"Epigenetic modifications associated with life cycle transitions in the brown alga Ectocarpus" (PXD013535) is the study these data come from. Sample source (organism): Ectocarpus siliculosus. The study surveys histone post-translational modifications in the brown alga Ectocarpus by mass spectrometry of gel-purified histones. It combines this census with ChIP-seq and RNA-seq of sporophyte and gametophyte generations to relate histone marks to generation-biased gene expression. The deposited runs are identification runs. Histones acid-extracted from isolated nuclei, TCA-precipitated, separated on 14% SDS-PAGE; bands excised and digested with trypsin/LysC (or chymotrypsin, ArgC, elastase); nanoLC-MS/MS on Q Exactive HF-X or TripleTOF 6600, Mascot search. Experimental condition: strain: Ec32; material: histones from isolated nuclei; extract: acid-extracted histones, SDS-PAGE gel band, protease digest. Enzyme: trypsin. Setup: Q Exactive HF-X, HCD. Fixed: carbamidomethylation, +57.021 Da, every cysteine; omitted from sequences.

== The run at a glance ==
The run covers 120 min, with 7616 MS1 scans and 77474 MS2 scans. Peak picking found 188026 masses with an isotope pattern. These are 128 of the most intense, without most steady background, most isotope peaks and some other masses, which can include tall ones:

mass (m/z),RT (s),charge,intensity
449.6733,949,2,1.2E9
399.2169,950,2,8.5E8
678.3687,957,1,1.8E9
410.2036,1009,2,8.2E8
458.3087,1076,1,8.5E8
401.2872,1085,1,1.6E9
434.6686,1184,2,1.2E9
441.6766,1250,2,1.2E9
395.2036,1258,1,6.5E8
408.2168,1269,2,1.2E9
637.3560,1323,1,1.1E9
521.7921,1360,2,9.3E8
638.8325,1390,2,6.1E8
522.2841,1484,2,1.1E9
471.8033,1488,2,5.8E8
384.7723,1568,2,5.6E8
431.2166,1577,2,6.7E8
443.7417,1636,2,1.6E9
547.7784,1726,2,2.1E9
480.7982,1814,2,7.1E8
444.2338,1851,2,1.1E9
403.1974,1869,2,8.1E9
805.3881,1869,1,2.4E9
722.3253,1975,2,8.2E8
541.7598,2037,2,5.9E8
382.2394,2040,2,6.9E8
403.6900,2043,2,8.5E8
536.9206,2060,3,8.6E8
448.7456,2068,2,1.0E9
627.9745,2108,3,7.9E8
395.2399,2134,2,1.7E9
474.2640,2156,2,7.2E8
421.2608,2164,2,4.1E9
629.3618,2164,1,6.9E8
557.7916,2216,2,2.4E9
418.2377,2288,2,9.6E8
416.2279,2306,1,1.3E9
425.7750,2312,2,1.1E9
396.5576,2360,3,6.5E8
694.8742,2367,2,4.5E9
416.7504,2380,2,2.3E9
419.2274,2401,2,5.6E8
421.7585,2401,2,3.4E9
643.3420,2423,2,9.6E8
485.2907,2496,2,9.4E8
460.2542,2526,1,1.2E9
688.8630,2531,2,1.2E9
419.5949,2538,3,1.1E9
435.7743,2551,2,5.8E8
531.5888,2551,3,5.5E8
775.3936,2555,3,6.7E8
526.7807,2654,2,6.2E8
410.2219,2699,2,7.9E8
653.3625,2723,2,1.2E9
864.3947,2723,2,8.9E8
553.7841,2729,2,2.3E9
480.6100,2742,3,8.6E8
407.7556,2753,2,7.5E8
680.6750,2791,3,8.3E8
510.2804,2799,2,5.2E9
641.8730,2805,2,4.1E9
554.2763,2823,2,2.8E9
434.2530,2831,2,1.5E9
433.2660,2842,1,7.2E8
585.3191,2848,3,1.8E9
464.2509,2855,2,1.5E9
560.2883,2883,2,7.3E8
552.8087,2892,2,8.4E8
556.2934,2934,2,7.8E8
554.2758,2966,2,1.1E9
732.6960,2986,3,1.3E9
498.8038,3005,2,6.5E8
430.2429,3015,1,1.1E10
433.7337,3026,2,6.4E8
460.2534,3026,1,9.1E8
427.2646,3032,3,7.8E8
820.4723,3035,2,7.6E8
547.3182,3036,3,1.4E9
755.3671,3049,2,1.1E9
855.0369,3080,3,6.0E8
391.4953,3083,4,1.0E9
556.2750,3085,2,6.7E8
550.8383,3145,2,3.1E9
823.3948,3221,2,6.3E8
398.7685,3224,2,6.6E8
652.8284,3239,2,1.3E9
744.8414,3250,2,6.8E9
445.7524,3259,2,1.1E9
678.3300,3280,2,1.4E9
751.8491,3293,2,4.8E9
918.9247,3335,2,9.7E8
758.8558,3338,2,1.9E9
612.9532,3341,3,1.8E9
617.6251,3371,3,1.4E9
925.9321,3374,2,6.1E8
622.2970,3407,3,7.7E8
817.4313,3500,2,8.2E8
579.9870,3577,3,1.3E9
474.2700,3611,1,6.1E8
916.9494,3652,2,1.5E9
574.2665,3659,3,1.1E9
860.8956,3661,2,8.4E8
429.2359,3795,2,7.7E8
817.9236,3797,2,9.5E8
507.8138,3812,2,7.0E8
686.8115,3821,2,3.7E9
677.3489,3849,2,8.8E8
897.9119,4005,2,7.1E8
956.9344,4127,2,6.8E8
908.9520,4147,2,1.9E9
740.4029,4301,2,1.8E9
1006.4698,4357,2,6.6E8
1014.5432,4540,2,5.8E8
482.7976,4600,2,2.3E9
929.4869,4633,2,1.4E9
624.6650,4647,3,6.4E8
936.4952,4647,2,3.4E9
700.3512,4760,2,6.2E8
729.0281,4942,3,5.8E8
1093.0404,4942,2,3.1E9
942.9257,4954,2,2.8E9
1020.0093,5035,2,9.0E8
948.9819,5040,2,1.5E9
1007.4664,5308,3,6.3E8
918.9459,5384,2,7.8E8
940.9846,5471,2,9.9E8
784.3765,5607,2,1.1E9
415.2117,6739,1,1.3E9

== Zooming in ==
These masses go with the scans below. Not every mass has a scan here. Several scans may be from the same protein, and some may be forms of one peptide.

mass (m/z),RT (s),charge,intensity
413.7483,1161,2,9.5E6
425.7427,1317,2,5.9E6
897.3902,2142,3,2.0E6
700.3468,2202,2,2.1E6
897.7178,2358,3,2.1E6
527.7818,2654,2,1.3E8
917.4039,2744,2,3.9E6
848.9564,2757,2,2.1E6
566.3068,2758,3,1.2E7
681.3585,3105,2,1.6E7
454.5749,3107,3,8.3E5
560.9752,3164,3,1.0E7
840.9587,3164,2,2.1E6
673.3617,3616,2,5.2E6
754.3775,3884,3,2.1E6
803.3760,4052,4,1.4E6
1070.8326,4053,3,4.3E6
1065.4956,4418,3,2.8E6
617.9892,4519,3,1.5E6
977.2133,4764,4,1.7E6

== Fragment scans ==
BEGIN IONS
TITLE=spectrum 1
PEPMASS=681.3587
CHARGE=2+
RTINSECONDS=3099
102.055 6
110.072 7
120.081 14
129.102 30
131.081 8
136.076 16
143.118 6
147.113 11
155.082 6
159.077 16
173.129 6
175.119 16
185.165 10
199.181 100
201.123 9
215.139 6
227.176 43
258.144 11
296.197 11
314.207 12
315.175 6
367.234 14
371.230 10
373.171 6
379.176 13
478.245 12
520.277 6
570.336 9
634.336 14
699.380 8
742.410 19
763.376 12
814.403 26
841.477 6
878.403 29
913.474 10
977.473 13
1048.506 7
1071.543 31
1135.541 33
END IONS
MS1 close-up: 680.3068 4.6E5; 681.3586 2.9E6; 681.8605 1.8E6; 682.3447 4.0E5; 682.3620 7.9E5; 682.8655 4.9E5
Peptide: LISAVDEGVVGM(ox)R
Estimated probability: 99%
From: peptidylprolyl isomerase (Esi_0058_0100, D7G4V1)
Ion assignments: {"a2": 199.181, "b2": 227.176, "y11": 1135.541, "y11-64": 1071.543, "y8": 878.403, "y8-64": 814.403, "SA internal": 159.077, "y1": 175.119, "y6": 634.336, "b4-18": 367.234, "y3": 379.176, "y9": 977.473, "b3": 314.207, "y7": 763.376, "y4": 478.245, "SAV internal": 258.144, "b3-18": 296.197, "ISAV internal": 371.230, "y9-64": 913.474, "IS internal": 201.123, "y6-64": 570.336, "y7-64": 699.380, "SA-28 internal": 131.081, "y10": 1048.506, "imm(E)": 102.055, "y3-64": 315.175, "IS-28 internal": 173.129, "SAVD internal": 373.171}

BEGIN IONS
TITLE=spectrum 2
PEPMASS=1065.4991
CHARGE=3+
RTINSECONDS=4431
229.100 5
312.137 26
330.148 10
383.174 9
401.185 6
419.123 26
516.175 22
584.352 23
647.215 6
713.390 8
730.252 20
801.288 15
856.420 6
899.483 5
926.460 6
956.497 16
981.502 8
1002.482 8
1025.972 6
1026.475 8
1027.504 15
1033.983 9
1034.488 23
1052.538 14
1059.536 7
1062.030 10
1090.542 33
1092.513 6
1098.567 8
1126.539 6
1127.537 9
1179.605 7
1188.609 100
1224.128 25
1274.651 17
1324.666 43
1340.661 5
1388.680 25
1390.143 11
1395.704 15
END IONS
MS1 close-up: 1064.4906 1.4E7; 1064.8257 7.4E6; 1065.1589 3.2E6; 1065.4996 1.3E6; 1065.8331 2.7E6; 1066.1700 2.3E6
Peptide: (ac)-M(ox)NDPMTAPVGPAQDTSKAPEAAGWEPVNVR
Estimated probability: 90%
From: Glycolate Oxidase (GOX, D8LDI6)
Ion assignments: {"y23(2+)": 1188.609, "y12": 1324.666, "y21(2+)": 1090.542, "b3": 419.123, "PMT-18 internal": 312.137, "y27(2+)": 1388.680, "y24(2+)": 1224.128, "y5": 584.352, "b4": 516.175, "b6-18": 730.252, "y25(2+)": 1274.651, "y8": 956.497, "y13": 1395.704, "b7-18": 801.288, "y20(2+)": 1062.030, "PMT internal": 330.148, "y6": 713.390, "y10": 1098.567, "y29(3+)": 1002.482, "y23-18(2+)": 1179.605, "PMTA internal": 401.185, "b5": 647.215, "PM internal": 229.100, "y7": 899.483}

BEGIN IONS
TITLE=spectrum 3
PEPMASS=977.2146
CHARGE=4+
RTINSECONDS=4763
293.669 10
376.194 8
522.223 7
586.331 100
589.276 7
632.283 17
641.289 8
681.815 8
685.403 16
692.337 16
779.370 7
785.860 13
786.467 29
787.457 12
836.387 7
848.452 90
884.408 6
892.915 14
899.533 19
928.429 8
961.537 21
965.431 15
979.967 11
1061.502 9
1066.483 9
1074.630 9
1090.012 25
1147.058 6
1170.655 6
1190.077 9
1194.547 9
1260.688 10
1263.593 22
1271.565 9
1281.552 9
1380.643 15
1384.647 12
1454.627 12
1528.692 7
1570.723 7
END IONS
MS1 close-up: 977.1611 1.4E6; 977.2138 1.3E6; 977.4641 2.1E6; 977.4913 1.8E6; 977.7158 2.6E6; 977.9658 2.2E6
Peptide: RSYDGISGETQSVFSLGYGEDDDKEGDVLTVPLGSGR
Estimated probability: 99%
From: peptidylprolyl isomerase (Esi_0058_0100, D7G4V1)
Ion assignments: {"y6": 586.331, "y21(2+)": 1090.012, "y24(2+)": 1263.593, "y9": 899.533, "b12-18(2+)": 632.283, "b6": 692.337, "y7": 685.403, "b9": 965.431, "b13": 1380.643, "b17(2+)": 892.915, "b27(2+)": 1454.627, "y19(2+)": 979.967, "y6(2+)": 293.669, "y20(2+)": 1061.502, "b11": 1194.547, "y23(2+)": 1190.077, "b10": 1066.483, "b12(2+)": 641.289, "y4": 376.194, "b13-18(2+)": 681.815, "b7": 779.370, "b8": 836.387, "b4": 522.223, "y12": 1170.655, "b17-17(2+)": 884.408}
Probable co-eluting peptide: AVVYQGTHGDENLGEVDALLPGATFVEK, 3+, precursor 977.16. Ions: y8 848.452, y9 961.537, y12 1260.688, b12 1271.565, b13 1384.647, b15 1570.723

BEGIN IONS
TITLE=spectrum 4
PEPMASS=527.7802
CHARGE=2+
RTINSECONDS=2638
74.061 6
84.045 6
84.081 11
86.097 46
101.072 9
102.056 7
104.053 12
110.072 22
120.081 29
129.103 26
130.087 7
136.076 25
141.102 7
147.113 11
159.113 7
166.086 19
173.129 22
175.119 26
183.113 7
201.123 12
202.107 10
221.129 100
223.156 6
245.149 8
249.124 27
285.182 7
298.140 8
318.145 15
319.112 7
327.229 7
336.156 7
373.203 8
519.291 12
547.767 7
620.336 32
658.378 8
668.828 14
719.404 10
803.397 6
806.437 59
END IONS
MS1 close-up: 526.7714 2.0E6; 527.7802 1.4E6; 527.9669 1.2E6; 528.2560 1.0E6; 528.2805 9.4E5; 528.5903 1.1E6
Peptide: TFSVTSSGIR
Estimated probability: 99%
From: peptidylprolyl isomerase (Esi_0058_0100, D7G4V1)
Ion assignments: {"a2": 221.129, "y8": 806.437, "imm(L/I)": 86.097, "y6": 620.336, "imm(F)": 120.081, "b2": 249.124, "y1": 175.119, "VT-28 internal": 173.129, "b3-18": 318.145, "y5": 519.291, "VT internal": 201.123, "y7": 719.404, "VT-18 internal": 183.113, "b3": 336.156, "a1": 74.061}

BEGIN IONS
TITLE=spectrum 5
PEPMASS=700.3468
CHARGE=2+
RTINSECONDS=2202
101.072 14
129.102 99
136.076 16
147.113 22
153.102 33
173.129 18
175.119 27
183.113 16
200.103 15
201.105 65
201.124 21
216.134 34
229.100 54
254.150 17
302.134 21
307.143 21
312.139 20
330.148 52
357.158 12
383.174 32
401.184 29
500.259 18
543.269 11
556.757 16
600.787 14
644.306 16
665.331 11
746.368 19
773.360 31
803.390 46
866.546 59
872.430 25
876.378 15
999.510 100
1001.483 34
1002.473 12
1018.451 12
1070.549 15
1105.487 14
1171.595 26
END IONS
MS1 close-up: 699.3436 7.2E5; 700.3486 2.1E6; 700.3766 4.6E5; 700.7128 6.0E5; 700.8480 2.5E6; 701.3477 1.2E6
Peptide: PMTAPVGPAQDTSK
Estimated probability: 90%
From: Glycolate Oxidase (GOX, D8LDI6)
Ion assignments: {"y10": 999.510, "y1-18": 129.102, "a2": 201.105, "b2": 229.100, "b3": 330.148, "y8": 803.390, "y2-18": 216.134, "b4-18": 383.174, "b4": 401.184, "y12": 1171.595, "y1": 147.113, "b3-18": 312.139, "y7": 746.368, "y10(2+)": 500.259, "PVG internal": 254.150, "y11": 1070.549, "AQ internal": 200.103, "imm(Q)": 101.072}

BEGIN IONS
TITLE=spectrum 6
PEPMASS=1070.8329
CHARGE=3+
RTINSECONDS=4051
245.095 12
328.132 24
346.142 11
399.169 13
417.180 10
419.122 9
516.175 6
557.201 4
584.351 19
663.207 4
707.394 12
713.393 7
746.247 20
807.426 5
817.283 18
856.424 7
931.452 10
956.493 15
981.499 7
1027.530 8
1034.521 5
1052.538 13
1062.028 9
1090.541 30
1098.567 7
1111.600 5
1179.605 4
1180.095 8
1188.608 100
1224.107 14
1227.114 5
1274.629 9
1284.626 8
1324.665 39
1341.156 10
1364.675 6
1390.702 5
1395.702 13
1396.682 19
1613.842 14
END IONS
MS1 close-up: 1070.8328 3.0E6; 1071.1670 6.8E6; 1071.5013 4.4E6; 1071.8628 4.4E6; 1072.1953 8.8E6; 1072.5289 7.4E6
Compared with scan 2, this peptide measures about 16.00 Da heavier. The peaks in common include that scan's y10, y12, y13, y20(2+), y21(2+), y23(2+), y24(2+) and y25(2+). Moved by the same mass, divided by the ion's charge: scan 2's b5 to 663.207, y27(2+) to 1396.682.
Peptide: (ac)-M(ox)NDPM(ox)TAPVGPAQDTSKAPEAAGWEPVNVR
Estimated probability: 90%
From: Glycolate Oxidase (GOX, D8LDI6)
Ion assignments: {"y23(2+)": 1188.608, "y12": 1324.665, "y21(2+)": 1090.541, "PM(ox)T-18 internal": 328.132, "b6-18": 746.247, "y5": 584.351, "y27(2+)": 1396.682, "b7-18": 817.283, "y8": 956.493, "y24(2+)": 1224.107, "y13": 1395.702, "PM(ox) internal": 245.095, "PM(ox)T internal": 346.142, "PM(ox)TA internal": 417.180, "y20(2+)": 1062.028, "y25(2+)": 1274.629, "b3": 419.122, "y9": 1027.530, "y23-17(2+)": 1180.095, "y10": 1098.567, "y6": 713.393, "b4": 516.175, "y23-18(2+)": 1179.605, "b5": 663.207}

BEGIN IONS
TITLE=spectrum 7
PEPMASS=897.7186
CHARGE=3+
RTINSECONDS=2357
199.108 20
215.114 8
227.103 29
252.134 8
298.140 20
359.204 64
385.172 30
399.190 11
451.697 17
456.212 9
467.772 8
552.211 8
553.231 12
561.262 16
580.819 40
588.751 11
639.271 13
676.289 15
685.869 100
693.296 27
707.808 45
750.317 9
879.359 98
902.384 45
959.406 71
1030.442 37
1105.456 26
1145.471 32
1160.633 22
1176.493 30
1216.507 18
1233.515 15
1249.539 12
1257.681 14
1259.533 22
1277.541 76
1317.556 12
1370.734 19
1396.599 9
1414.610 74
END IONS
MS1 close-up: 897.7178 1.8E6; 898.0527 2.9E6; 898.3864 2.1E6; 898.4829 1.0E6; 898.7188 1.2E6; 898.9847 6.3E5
Peptide: RGSGYGN(deam)GEPEATPTADAGPEDSDPSR
Estimated probability: 90%
From: peptidylprolyl isomerase (Esi_0058_0100, D7G4V1)
Ion assignments: {"b9": 879.359, "b13": 1277.541, "y14": 1414.610, "y9": 959.406, "y3": 359.204, "y14(2+)": 707.808, "y8": 902.384, "y10": 1030.442, "y11": 1145.471, "b12": 1176.493, "PTAD internal": 385.172, "EP internal": 227.103, "b7": 693.296, "b11": 1105.456, "b13-18": 1259.533, "TP internal": 199.108, "PEA internal": 298.140, "y12": 1216.507, "y8(2+)": 451.697, "y5": 561.262, "y6": 676.289, "b13(2+)": 639.271, "b11(2+)": 553.231, "a13": 1249.539, "y13": 1317.556, "b12(2+)": 588.751, "PEAT internal": 399.190, "y14-18": 1396.599, "PTADA internal": 456.212, "b8": 750.317}

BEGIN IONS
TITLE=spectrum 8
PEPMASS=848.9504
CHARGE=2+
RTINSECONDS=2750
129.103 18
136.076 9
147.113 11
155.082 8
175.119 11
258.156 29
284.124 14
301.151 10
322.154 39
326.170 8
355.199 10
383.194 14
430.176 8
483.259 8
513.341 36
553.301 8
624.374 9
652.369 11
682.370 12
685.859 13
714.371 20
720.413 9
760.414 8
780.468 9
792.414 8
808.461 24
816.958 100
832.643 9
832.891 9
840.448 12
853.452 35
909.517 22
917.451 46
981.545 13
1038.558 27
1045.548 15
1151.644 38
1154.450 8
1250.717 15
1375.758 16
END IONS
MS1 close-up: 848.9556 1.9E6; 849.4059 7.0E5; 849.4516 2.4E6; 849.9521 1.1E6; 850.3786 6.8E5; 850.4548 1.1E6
Peptide: IGVGPEVKPANVVDM(ox)R
Estimated probability: 90%
From: peptidylprolyl isomerase (Esi_0058_0100, D7G4V1)
Ion assignments: {"parent-64(2+)": 816.958, "y8": 917.451, "y2": 322.154, "y8-64": 853.452, "y2-64": 258.156, "y13(2+)": 714.371, "b14": 1375.758, "y9": 1045.548, "GPE internal": 284.124, "VGPE internal": 383.194, "y9-64": 981.545, "y12(2+)": 685.859, "y13-64(2+)": 682.370, "parent-17(2+)": 840.448, "y1": 175.119, "b7": 652.369, "b8": 780.468, "a7": 624.374, "y15-64(2+)": 760.414, "y15(2+)": 792.414, "PEV internal": 326.170, "b6": 553.301}

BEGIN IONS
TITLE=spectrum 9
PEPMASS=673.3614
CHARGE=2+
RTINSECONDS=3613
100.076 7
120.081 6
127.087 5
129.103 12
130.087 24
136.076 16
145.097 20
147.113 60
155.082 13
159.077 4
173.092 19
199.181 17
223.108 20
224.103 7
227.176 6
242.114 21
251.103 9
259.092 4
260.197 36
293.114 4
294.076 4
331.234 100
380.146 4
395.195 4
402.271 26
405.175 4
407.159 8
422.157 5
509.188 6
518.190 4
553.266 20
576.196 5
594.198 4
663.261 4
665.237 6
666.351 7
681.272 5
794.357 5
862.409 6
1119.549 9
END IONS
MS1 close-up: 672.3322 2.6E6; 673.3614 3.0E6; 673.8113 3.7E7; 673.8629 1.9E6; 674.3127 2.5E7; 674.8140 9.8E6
Against scan 1, the neutral mass is about 15.99 Da lighter. Recurring here: that scan's b2. Shifted by that mass: that scan's y8 to 862.409, y11 to 1119.549.
Peptide: LISAVDEGVVGMR
Estimated probability: 60%
From: peptidylprolyl isomerase (Esi_0058_0100, D7G4V1), if the peptide is right
Ion assignments: {"a2": 199.181, "y11": 1119.549, "b2": 227.176, "y8": 862.409}

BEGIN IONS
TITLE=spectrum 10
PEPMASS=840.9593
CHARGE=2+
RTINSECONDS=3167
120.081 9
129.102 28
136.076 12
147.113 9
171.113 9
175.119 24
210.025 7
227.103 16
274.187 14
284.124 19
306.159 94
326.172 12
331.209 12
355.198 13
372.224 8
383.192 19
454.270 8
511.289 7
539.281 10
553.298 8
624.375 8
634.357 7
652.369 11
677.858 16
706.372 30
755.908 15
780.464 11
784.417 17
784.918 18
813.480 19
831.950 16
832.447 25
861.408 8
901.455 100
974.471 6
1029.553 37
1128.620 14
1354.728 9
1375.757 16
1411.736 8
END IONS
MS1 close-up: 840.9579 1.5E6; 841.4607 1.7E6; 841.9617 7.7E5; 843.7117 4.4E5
Compared with scan 8, this peptide measures about 15.98 Da lighter. Recurring here: scan 8's b6, b7, b8, b14 and y1. Moved by the same mass, divided by the ion's charge: scan 8's y8 to 901.455, y9 to 1029.553, y12(2+) to 677.858, y13(2+) to 706.372, y15(2+) to 784.417.
Peptide: IGVGPEVKPANVVDMR
Estimated probability: 99%
From: peptidylprolyl isomerase (Esi_0058_0100, D7G4V1)
Ion assignments: {"y8": 901.455, "y2": 306.159, "y9": 1029.553, "y13(2+)": 706.372, "parent-17(2+)": 832.447, "y1": 175.119, "GPE internal": 284.124, "VGPE internal": 383.192, "y15(2+)+i": 784.918, "y15(2+)": 784.417, "b14": 1375.757, "y12(2+)": 677.858, "parent-18(2+)": 831.950, "PE internal": 227.103, "y14(2+)": 755.908, "y10": 1128.620, "PEV internal": 326.172, "b7": 652.369, "b8": 780.464, "b2": 171.113, "b6": 553.298, "a7": 624.375, "y13": 1411.736, "b7-18": 634.357}

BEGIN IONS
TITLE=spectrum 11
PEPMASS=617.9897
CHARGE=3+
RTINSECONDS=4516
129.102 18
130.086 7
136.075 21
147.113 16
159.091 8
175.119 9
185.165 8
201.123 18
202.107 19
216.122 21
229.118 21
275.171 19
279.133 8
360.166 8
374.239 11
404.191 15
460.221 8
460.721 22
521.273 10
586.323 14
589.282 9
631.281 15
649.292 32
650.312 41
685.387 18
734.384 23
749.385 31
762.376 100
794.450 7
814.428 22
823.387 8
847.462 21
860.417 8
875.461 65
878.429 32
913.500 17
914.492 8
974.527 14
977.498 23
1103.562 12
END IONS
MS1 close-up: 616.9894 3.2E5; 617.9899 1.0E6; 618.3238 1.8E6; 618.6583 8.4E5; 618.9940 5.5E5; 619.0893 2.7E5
Peptide: RFDETLIVEVEM(ox)VGAK
Estimated probability: 99%
From: peptidylprolyl isomerase (Esi_0058_0100, D7G4V1)
Ion assignments: {"b6": 762.376, "b7": 875.461, "y6": 650.312, "b5": 649.292, "y8": 878.429, "y7": 749.385, "a6": 734.384, "y9": 977.498, "y8-64": 814.428, "VE internal": 229.118, "a7": 847.462, "y3": 275.171, "y7-64": 685.387, "y2-17": 201.123, "y1-18": 129.102, "y9-64": 913.500, "y1": 147.113, "b5-18": 631.281, "b8": 974.527, "b9": 1103.562, "y4": 374.239, "y5": 521.273, "y8-18": 860.417, "y1-17": 130.086}

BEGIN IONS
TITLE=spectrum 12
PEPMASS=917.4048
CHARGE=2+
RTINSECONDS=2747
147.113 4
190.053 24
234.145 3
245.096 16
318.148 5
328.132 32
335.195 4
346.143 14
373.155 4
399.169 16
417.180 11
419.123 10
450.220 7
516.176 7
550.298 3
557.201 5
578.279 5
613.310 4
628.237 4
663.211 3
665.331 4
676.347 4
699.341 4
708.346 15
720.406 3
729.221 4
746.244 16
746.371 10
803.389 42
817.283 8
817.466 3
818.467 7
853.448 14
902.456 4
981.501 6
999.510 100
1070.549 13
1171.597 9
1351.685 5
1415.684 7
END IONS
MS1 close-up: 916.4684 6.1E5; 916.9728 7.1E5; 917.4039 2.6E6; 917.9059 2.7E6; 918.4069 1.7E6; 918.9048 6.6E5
Against scan 2, this peptide measures about 1360.68 Da lighter. Shared peaks include that scan's b3 and b4. Moved by the same mass, divided by the ion's charge: scan 2's y27(2+) to 708.346 (y14(2+) here).
Peptide: (ac)-M(ox)NDPM(ox)TAPVGPAQDTSK
Estimated probability: 99%
From: Glycolate Oxidase (GOX, D8LDI6)
Ion assignments: {"y10": 999.510, "y8": 803.389, "PM(ox)T-18 internal": 328.132, "b1": 190.053, "PM(ox) internal": 245.096, "b6-18": 746.244, "y14(2+)": 708.346, "PM(ox)T internal": 346.143, "y11": 1070.549, "PM(ox)TA internal": 417.180, "b3": 419.123, "y7": 746.371, "y12": 1171.597, "b7-18": 817.283, "b4": 516.176, "y14": 1415.684, "y4": 450.220, "y10-18": 981.501, "y5": 578.279, "y14-64": 1351.685, "y14-18(2+)": 699.341, "y3": 335.195, "y14-64(2+)": 676.347, "y9": 902.456, "y1": 147.113, "y2": 234.145, "b5": 663.211, "PVGPAQ internal": 550.298}

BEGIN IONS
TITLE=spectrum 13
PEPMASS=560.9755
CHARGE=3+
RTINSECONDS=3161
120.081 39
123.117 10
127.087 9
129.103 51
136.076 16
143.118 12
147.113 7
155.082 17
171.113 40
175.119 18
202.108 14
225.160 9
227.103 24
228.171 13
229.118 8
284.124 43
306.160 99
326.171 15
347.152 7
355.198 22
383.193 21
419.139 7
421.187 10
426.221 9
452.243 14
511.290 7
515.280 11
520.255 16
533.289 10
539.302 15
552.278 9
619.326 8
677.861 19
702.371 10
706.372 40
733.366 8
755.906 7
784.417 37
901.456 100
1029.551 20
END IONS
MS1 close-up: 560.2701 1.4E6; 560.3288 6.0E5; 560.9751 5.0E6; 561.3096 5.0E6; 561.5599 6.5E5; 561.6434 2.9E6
Same neutral mass as scan 10, at another charge and at about the same time. Recurring here: scan 10's y1, y2, y8, y9, y12(2+), y13(2+), y14(2+) and y15(2+).
Peptide: IGVGPEVKPANVVDMR
Estimated probability: 99%
From: peptidylprolyl isomerase (Esi_0058_0100, D7G4V1)
Ion assignments: {"y8": 901.456, "y2": 306.160, "GPE internal": 284.124, "y13(2+)": 706.372, "b2": 171.113, "y15(2+)": 784.417, "PE internal": 227.103, "VGPE internal": 383.193, "y9": 1029.551, "y12(2+)": 677.861, "y1": 175.119, "GP internal": 155.082, "y4": 520.255, "PEV internal": 326.171, "VK internal": 228.171, "a2": 143.118, "y9(2+)": 515.280, "y3": 421.187, "GP-28 internal": 127.087, "y6": 733.366, "y5": 619.326, "EV internal": 229.118, "y14(2+)": 755.906}

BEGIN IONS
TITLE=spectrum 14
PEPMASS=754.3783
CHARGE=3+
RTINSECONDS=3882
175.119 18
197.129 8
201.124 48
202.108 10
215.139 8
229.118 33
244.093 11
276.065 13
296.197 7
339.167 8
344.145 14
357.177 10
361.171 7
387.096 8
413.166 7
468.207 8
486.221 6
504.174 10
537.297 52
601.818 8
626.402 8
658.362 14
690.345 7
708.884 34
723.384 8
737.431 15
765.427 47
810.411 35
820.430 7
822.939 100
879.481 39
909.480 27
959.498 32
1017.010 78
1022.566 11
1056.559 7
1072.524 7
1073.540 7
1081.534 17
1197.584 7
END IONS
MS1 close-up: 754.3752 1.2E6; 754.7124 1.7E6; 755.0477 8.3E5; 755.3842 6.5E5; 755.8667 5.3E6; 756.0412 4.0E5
Peptide: VEDCIDLTLEPRPVGYGATR
Estimated probability: 99%
From: peptidylprolyl isomerase (Esi_0058_0100, D7G4V1)
Ion assignments: {"y15(2+)": 822.939, "y18(2+)": 1017.010, "y10(2+)": 537.297, "a2": 201.124, "y14(2+)": 765.427, "y16(2+)": 879.481, "b14-18(2+)": 810.411, "y13(2+)": 708.884, "b2": 229.118, "y17(2+)": 959.498, "y1": 175.119, "y19(2+)": 1081.534, "y12(2+)": 658.362, "b3": 344.145, "DC internal": 276.065, "b4": 504.174, "LT internal": 215.139, "y7": 723.384, "y11(2+)": 601.818, "PV internal": 197.129, "y10-17": 1056.559, "y19-18(2+)": 1072.524, "y8": 820.430}

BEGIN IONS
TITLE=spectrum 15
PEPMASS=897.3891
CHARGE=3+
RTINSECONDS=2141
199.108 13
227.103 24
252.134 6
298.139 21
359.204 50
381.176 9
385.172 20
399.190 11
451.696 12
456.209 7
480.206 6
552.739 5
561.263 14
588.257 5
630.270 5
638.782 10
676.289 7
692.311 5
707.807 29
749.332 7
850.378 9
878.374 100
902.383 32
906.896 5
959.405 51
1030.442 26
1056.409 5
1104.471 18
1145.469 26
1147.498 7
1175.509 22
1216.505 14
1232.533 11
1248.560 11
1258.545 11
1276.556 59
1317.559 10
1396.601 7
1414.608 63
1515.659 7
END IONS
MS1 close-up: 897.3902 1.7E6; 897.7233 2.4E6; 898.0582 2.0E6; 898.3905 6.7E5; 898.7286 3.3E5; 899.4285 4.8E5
Relative to scan 7, this peptide measures about 0.99 Da lighter. Shared peaks include scan 7's y8(2+), y9, y10, y11, y12, y13, y14 and y14(2+). Moved by the same mass, divided by the ion's charge: that scan's b7 to 692.311, b8 to 749.332, b9 to 878.374, b11 to 1104.471, b11(2+) to 552.739.
Peptide: RGSGYGNGEPEATPTADAGPEDSDPSR
Estimated probability: 99%
From: peptidylprolyl isomerase (Esi_0058_0100, D7G4V1)
Ion assignments: {"b9": 878.374, "y14": 1414.608, "b13": 1276.556, "y9": 959.405, "y3": 359.204, "y8": 902.383, "y14(2+)": 707.807, "y10": 1030.442, "y11": 1145.469, "EP internal": 227.103, "b12": 1175.509, "PEA internal": 298.139, "PTAD internal": 385.172, "b11": 1104.471, "y12": 1216.505, "y5": 561.263, "TP internal": 199.108, "y8(2+)": 451.696, "PEAT internal": 399.190, "a13": 1248.560, "b13(2+)": 638.782, "y13": 1317.559, "a9": 850.378, "y6": 676.289, "b8": 749.332, "PTADA internal": 456.209, "y15": 1515.659, "y14-18": 1396.601, "y9(2+)": 480.206, "b7": 692.311, "b12(2+)": 588.257, "b13-17(2+)": 630.270, "y18(2+)": 906.896, "b11(2+)": 552.739}

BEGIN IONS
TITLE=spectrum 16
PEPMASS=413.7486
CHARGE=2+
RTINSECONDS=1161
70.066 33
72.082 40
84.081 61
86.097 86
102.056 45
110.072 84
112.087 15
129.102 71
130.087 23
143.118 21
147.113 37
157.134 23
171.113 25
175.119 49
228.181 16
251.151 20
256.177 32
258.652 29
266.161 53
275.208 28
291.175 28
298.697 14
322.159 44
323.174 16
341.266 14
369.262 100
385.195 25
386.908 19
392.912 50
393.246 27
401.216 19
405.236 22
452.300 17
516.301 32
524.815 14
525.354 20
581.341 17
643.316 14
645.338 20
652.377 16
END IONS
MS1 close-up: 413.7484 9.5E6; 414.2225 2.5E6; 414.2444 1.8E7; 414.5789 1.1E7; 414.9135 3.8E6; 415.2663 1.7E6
Peptide: unidentified

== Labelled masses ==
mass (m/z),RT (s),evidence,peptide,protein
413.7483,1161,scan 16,not assigned,-
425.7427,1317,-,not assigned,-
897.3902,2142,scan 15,RGSGYGNGEPEATPTADAGPEDSDPSR,peptidylprolyl isomerase (D7G4V1)
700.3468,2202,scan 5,PMTAPVGPAQDTSK,GOX
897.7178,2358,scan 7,RGSGYGN(deam)GEPEATPTADAGPEDSDPSR,peptidylprolyl isomerase (D7G4V1)
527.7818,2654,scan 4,TFSVTSSGIR,peptidylprolyl isomerase (D7G4V1)
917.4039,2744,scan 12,(ac)-M(ox)NDPM(ox)TAPVGPAQDTSK,GOX
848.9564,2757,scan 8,IGVGPEVKPANVVDM(ox)R,peptidylprolyl isomerase (D7G4V1)
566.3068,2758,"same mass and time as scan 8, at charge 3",IGVGPEVKPANVVDM(ox)R,peptidylprolyl isomerase (D7G4V1)
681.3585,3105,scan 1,LISAVDEGVVGM(ox)R,peptidylprolyl isomerase (D7G4V1)
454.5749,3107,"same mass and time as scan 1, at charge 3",LISAVDEGVVGM(ox)R,peptidylprolyl isomerase (D7G4V1)
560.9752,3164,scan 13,IGVGPEVKPANVVDMR,peptidylprolyl isomerase (D7G4V1)
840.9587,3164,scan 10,IGVGPEVKPANVVDMR,peptidylprolyl isomerase (D7G4V1)
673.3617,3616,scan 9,LISAVDEGVVGMR (uncertain),"peptidylprolyl isomerase (D7G4V1), if the peptide is right"
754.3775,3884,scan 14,VEDCIDLTLEPRPVGYGATR,peptidylprolyl isomerase (D7G4V1)
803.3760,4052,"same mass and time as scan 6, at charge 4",(ac)-M(ox)NDPM(ox)TAPVGPAQDTSKAPEAAGWEPVNVR,GOX
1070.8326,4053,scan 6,(ac)-M(ox)NDPM(ox)TAPVGPAQDTSKAPEAAGWEPVNVR,GOX
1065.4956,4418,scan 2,(ac)-M(ox)NDPMTAPVGPAQDTSKAPEAAGWEPVNVR,GOX
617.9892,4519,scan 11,RFDETLIVEVEM(ox)VGAK,peptidylprolyl isomerase (D7G4V1)
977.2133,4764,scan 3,RSYDGISGETQSVFSLGYGEDDDKEGDVLTVPLGSGR,peptidylprolyl isomerase (D7G4V1)

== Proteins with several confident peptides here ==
- Scans 1, 3, 4, 7, 8, 10, 11, 13, 14 and 15: 7 peptides of peptidylprolyl isomerase (Esi_0058_0100, D7G4V1). These scans cover residues 107-143, 149-164, 173-222, 264-283 and 288-303 of its 310 residues. Scan 9 may belong here too.
- Scans 2, 5, 6 and 12: 3 peptides of Glycolate Oxidase (GOX, D8LDI6). These scans cover residues 1-30 of its 394 residues.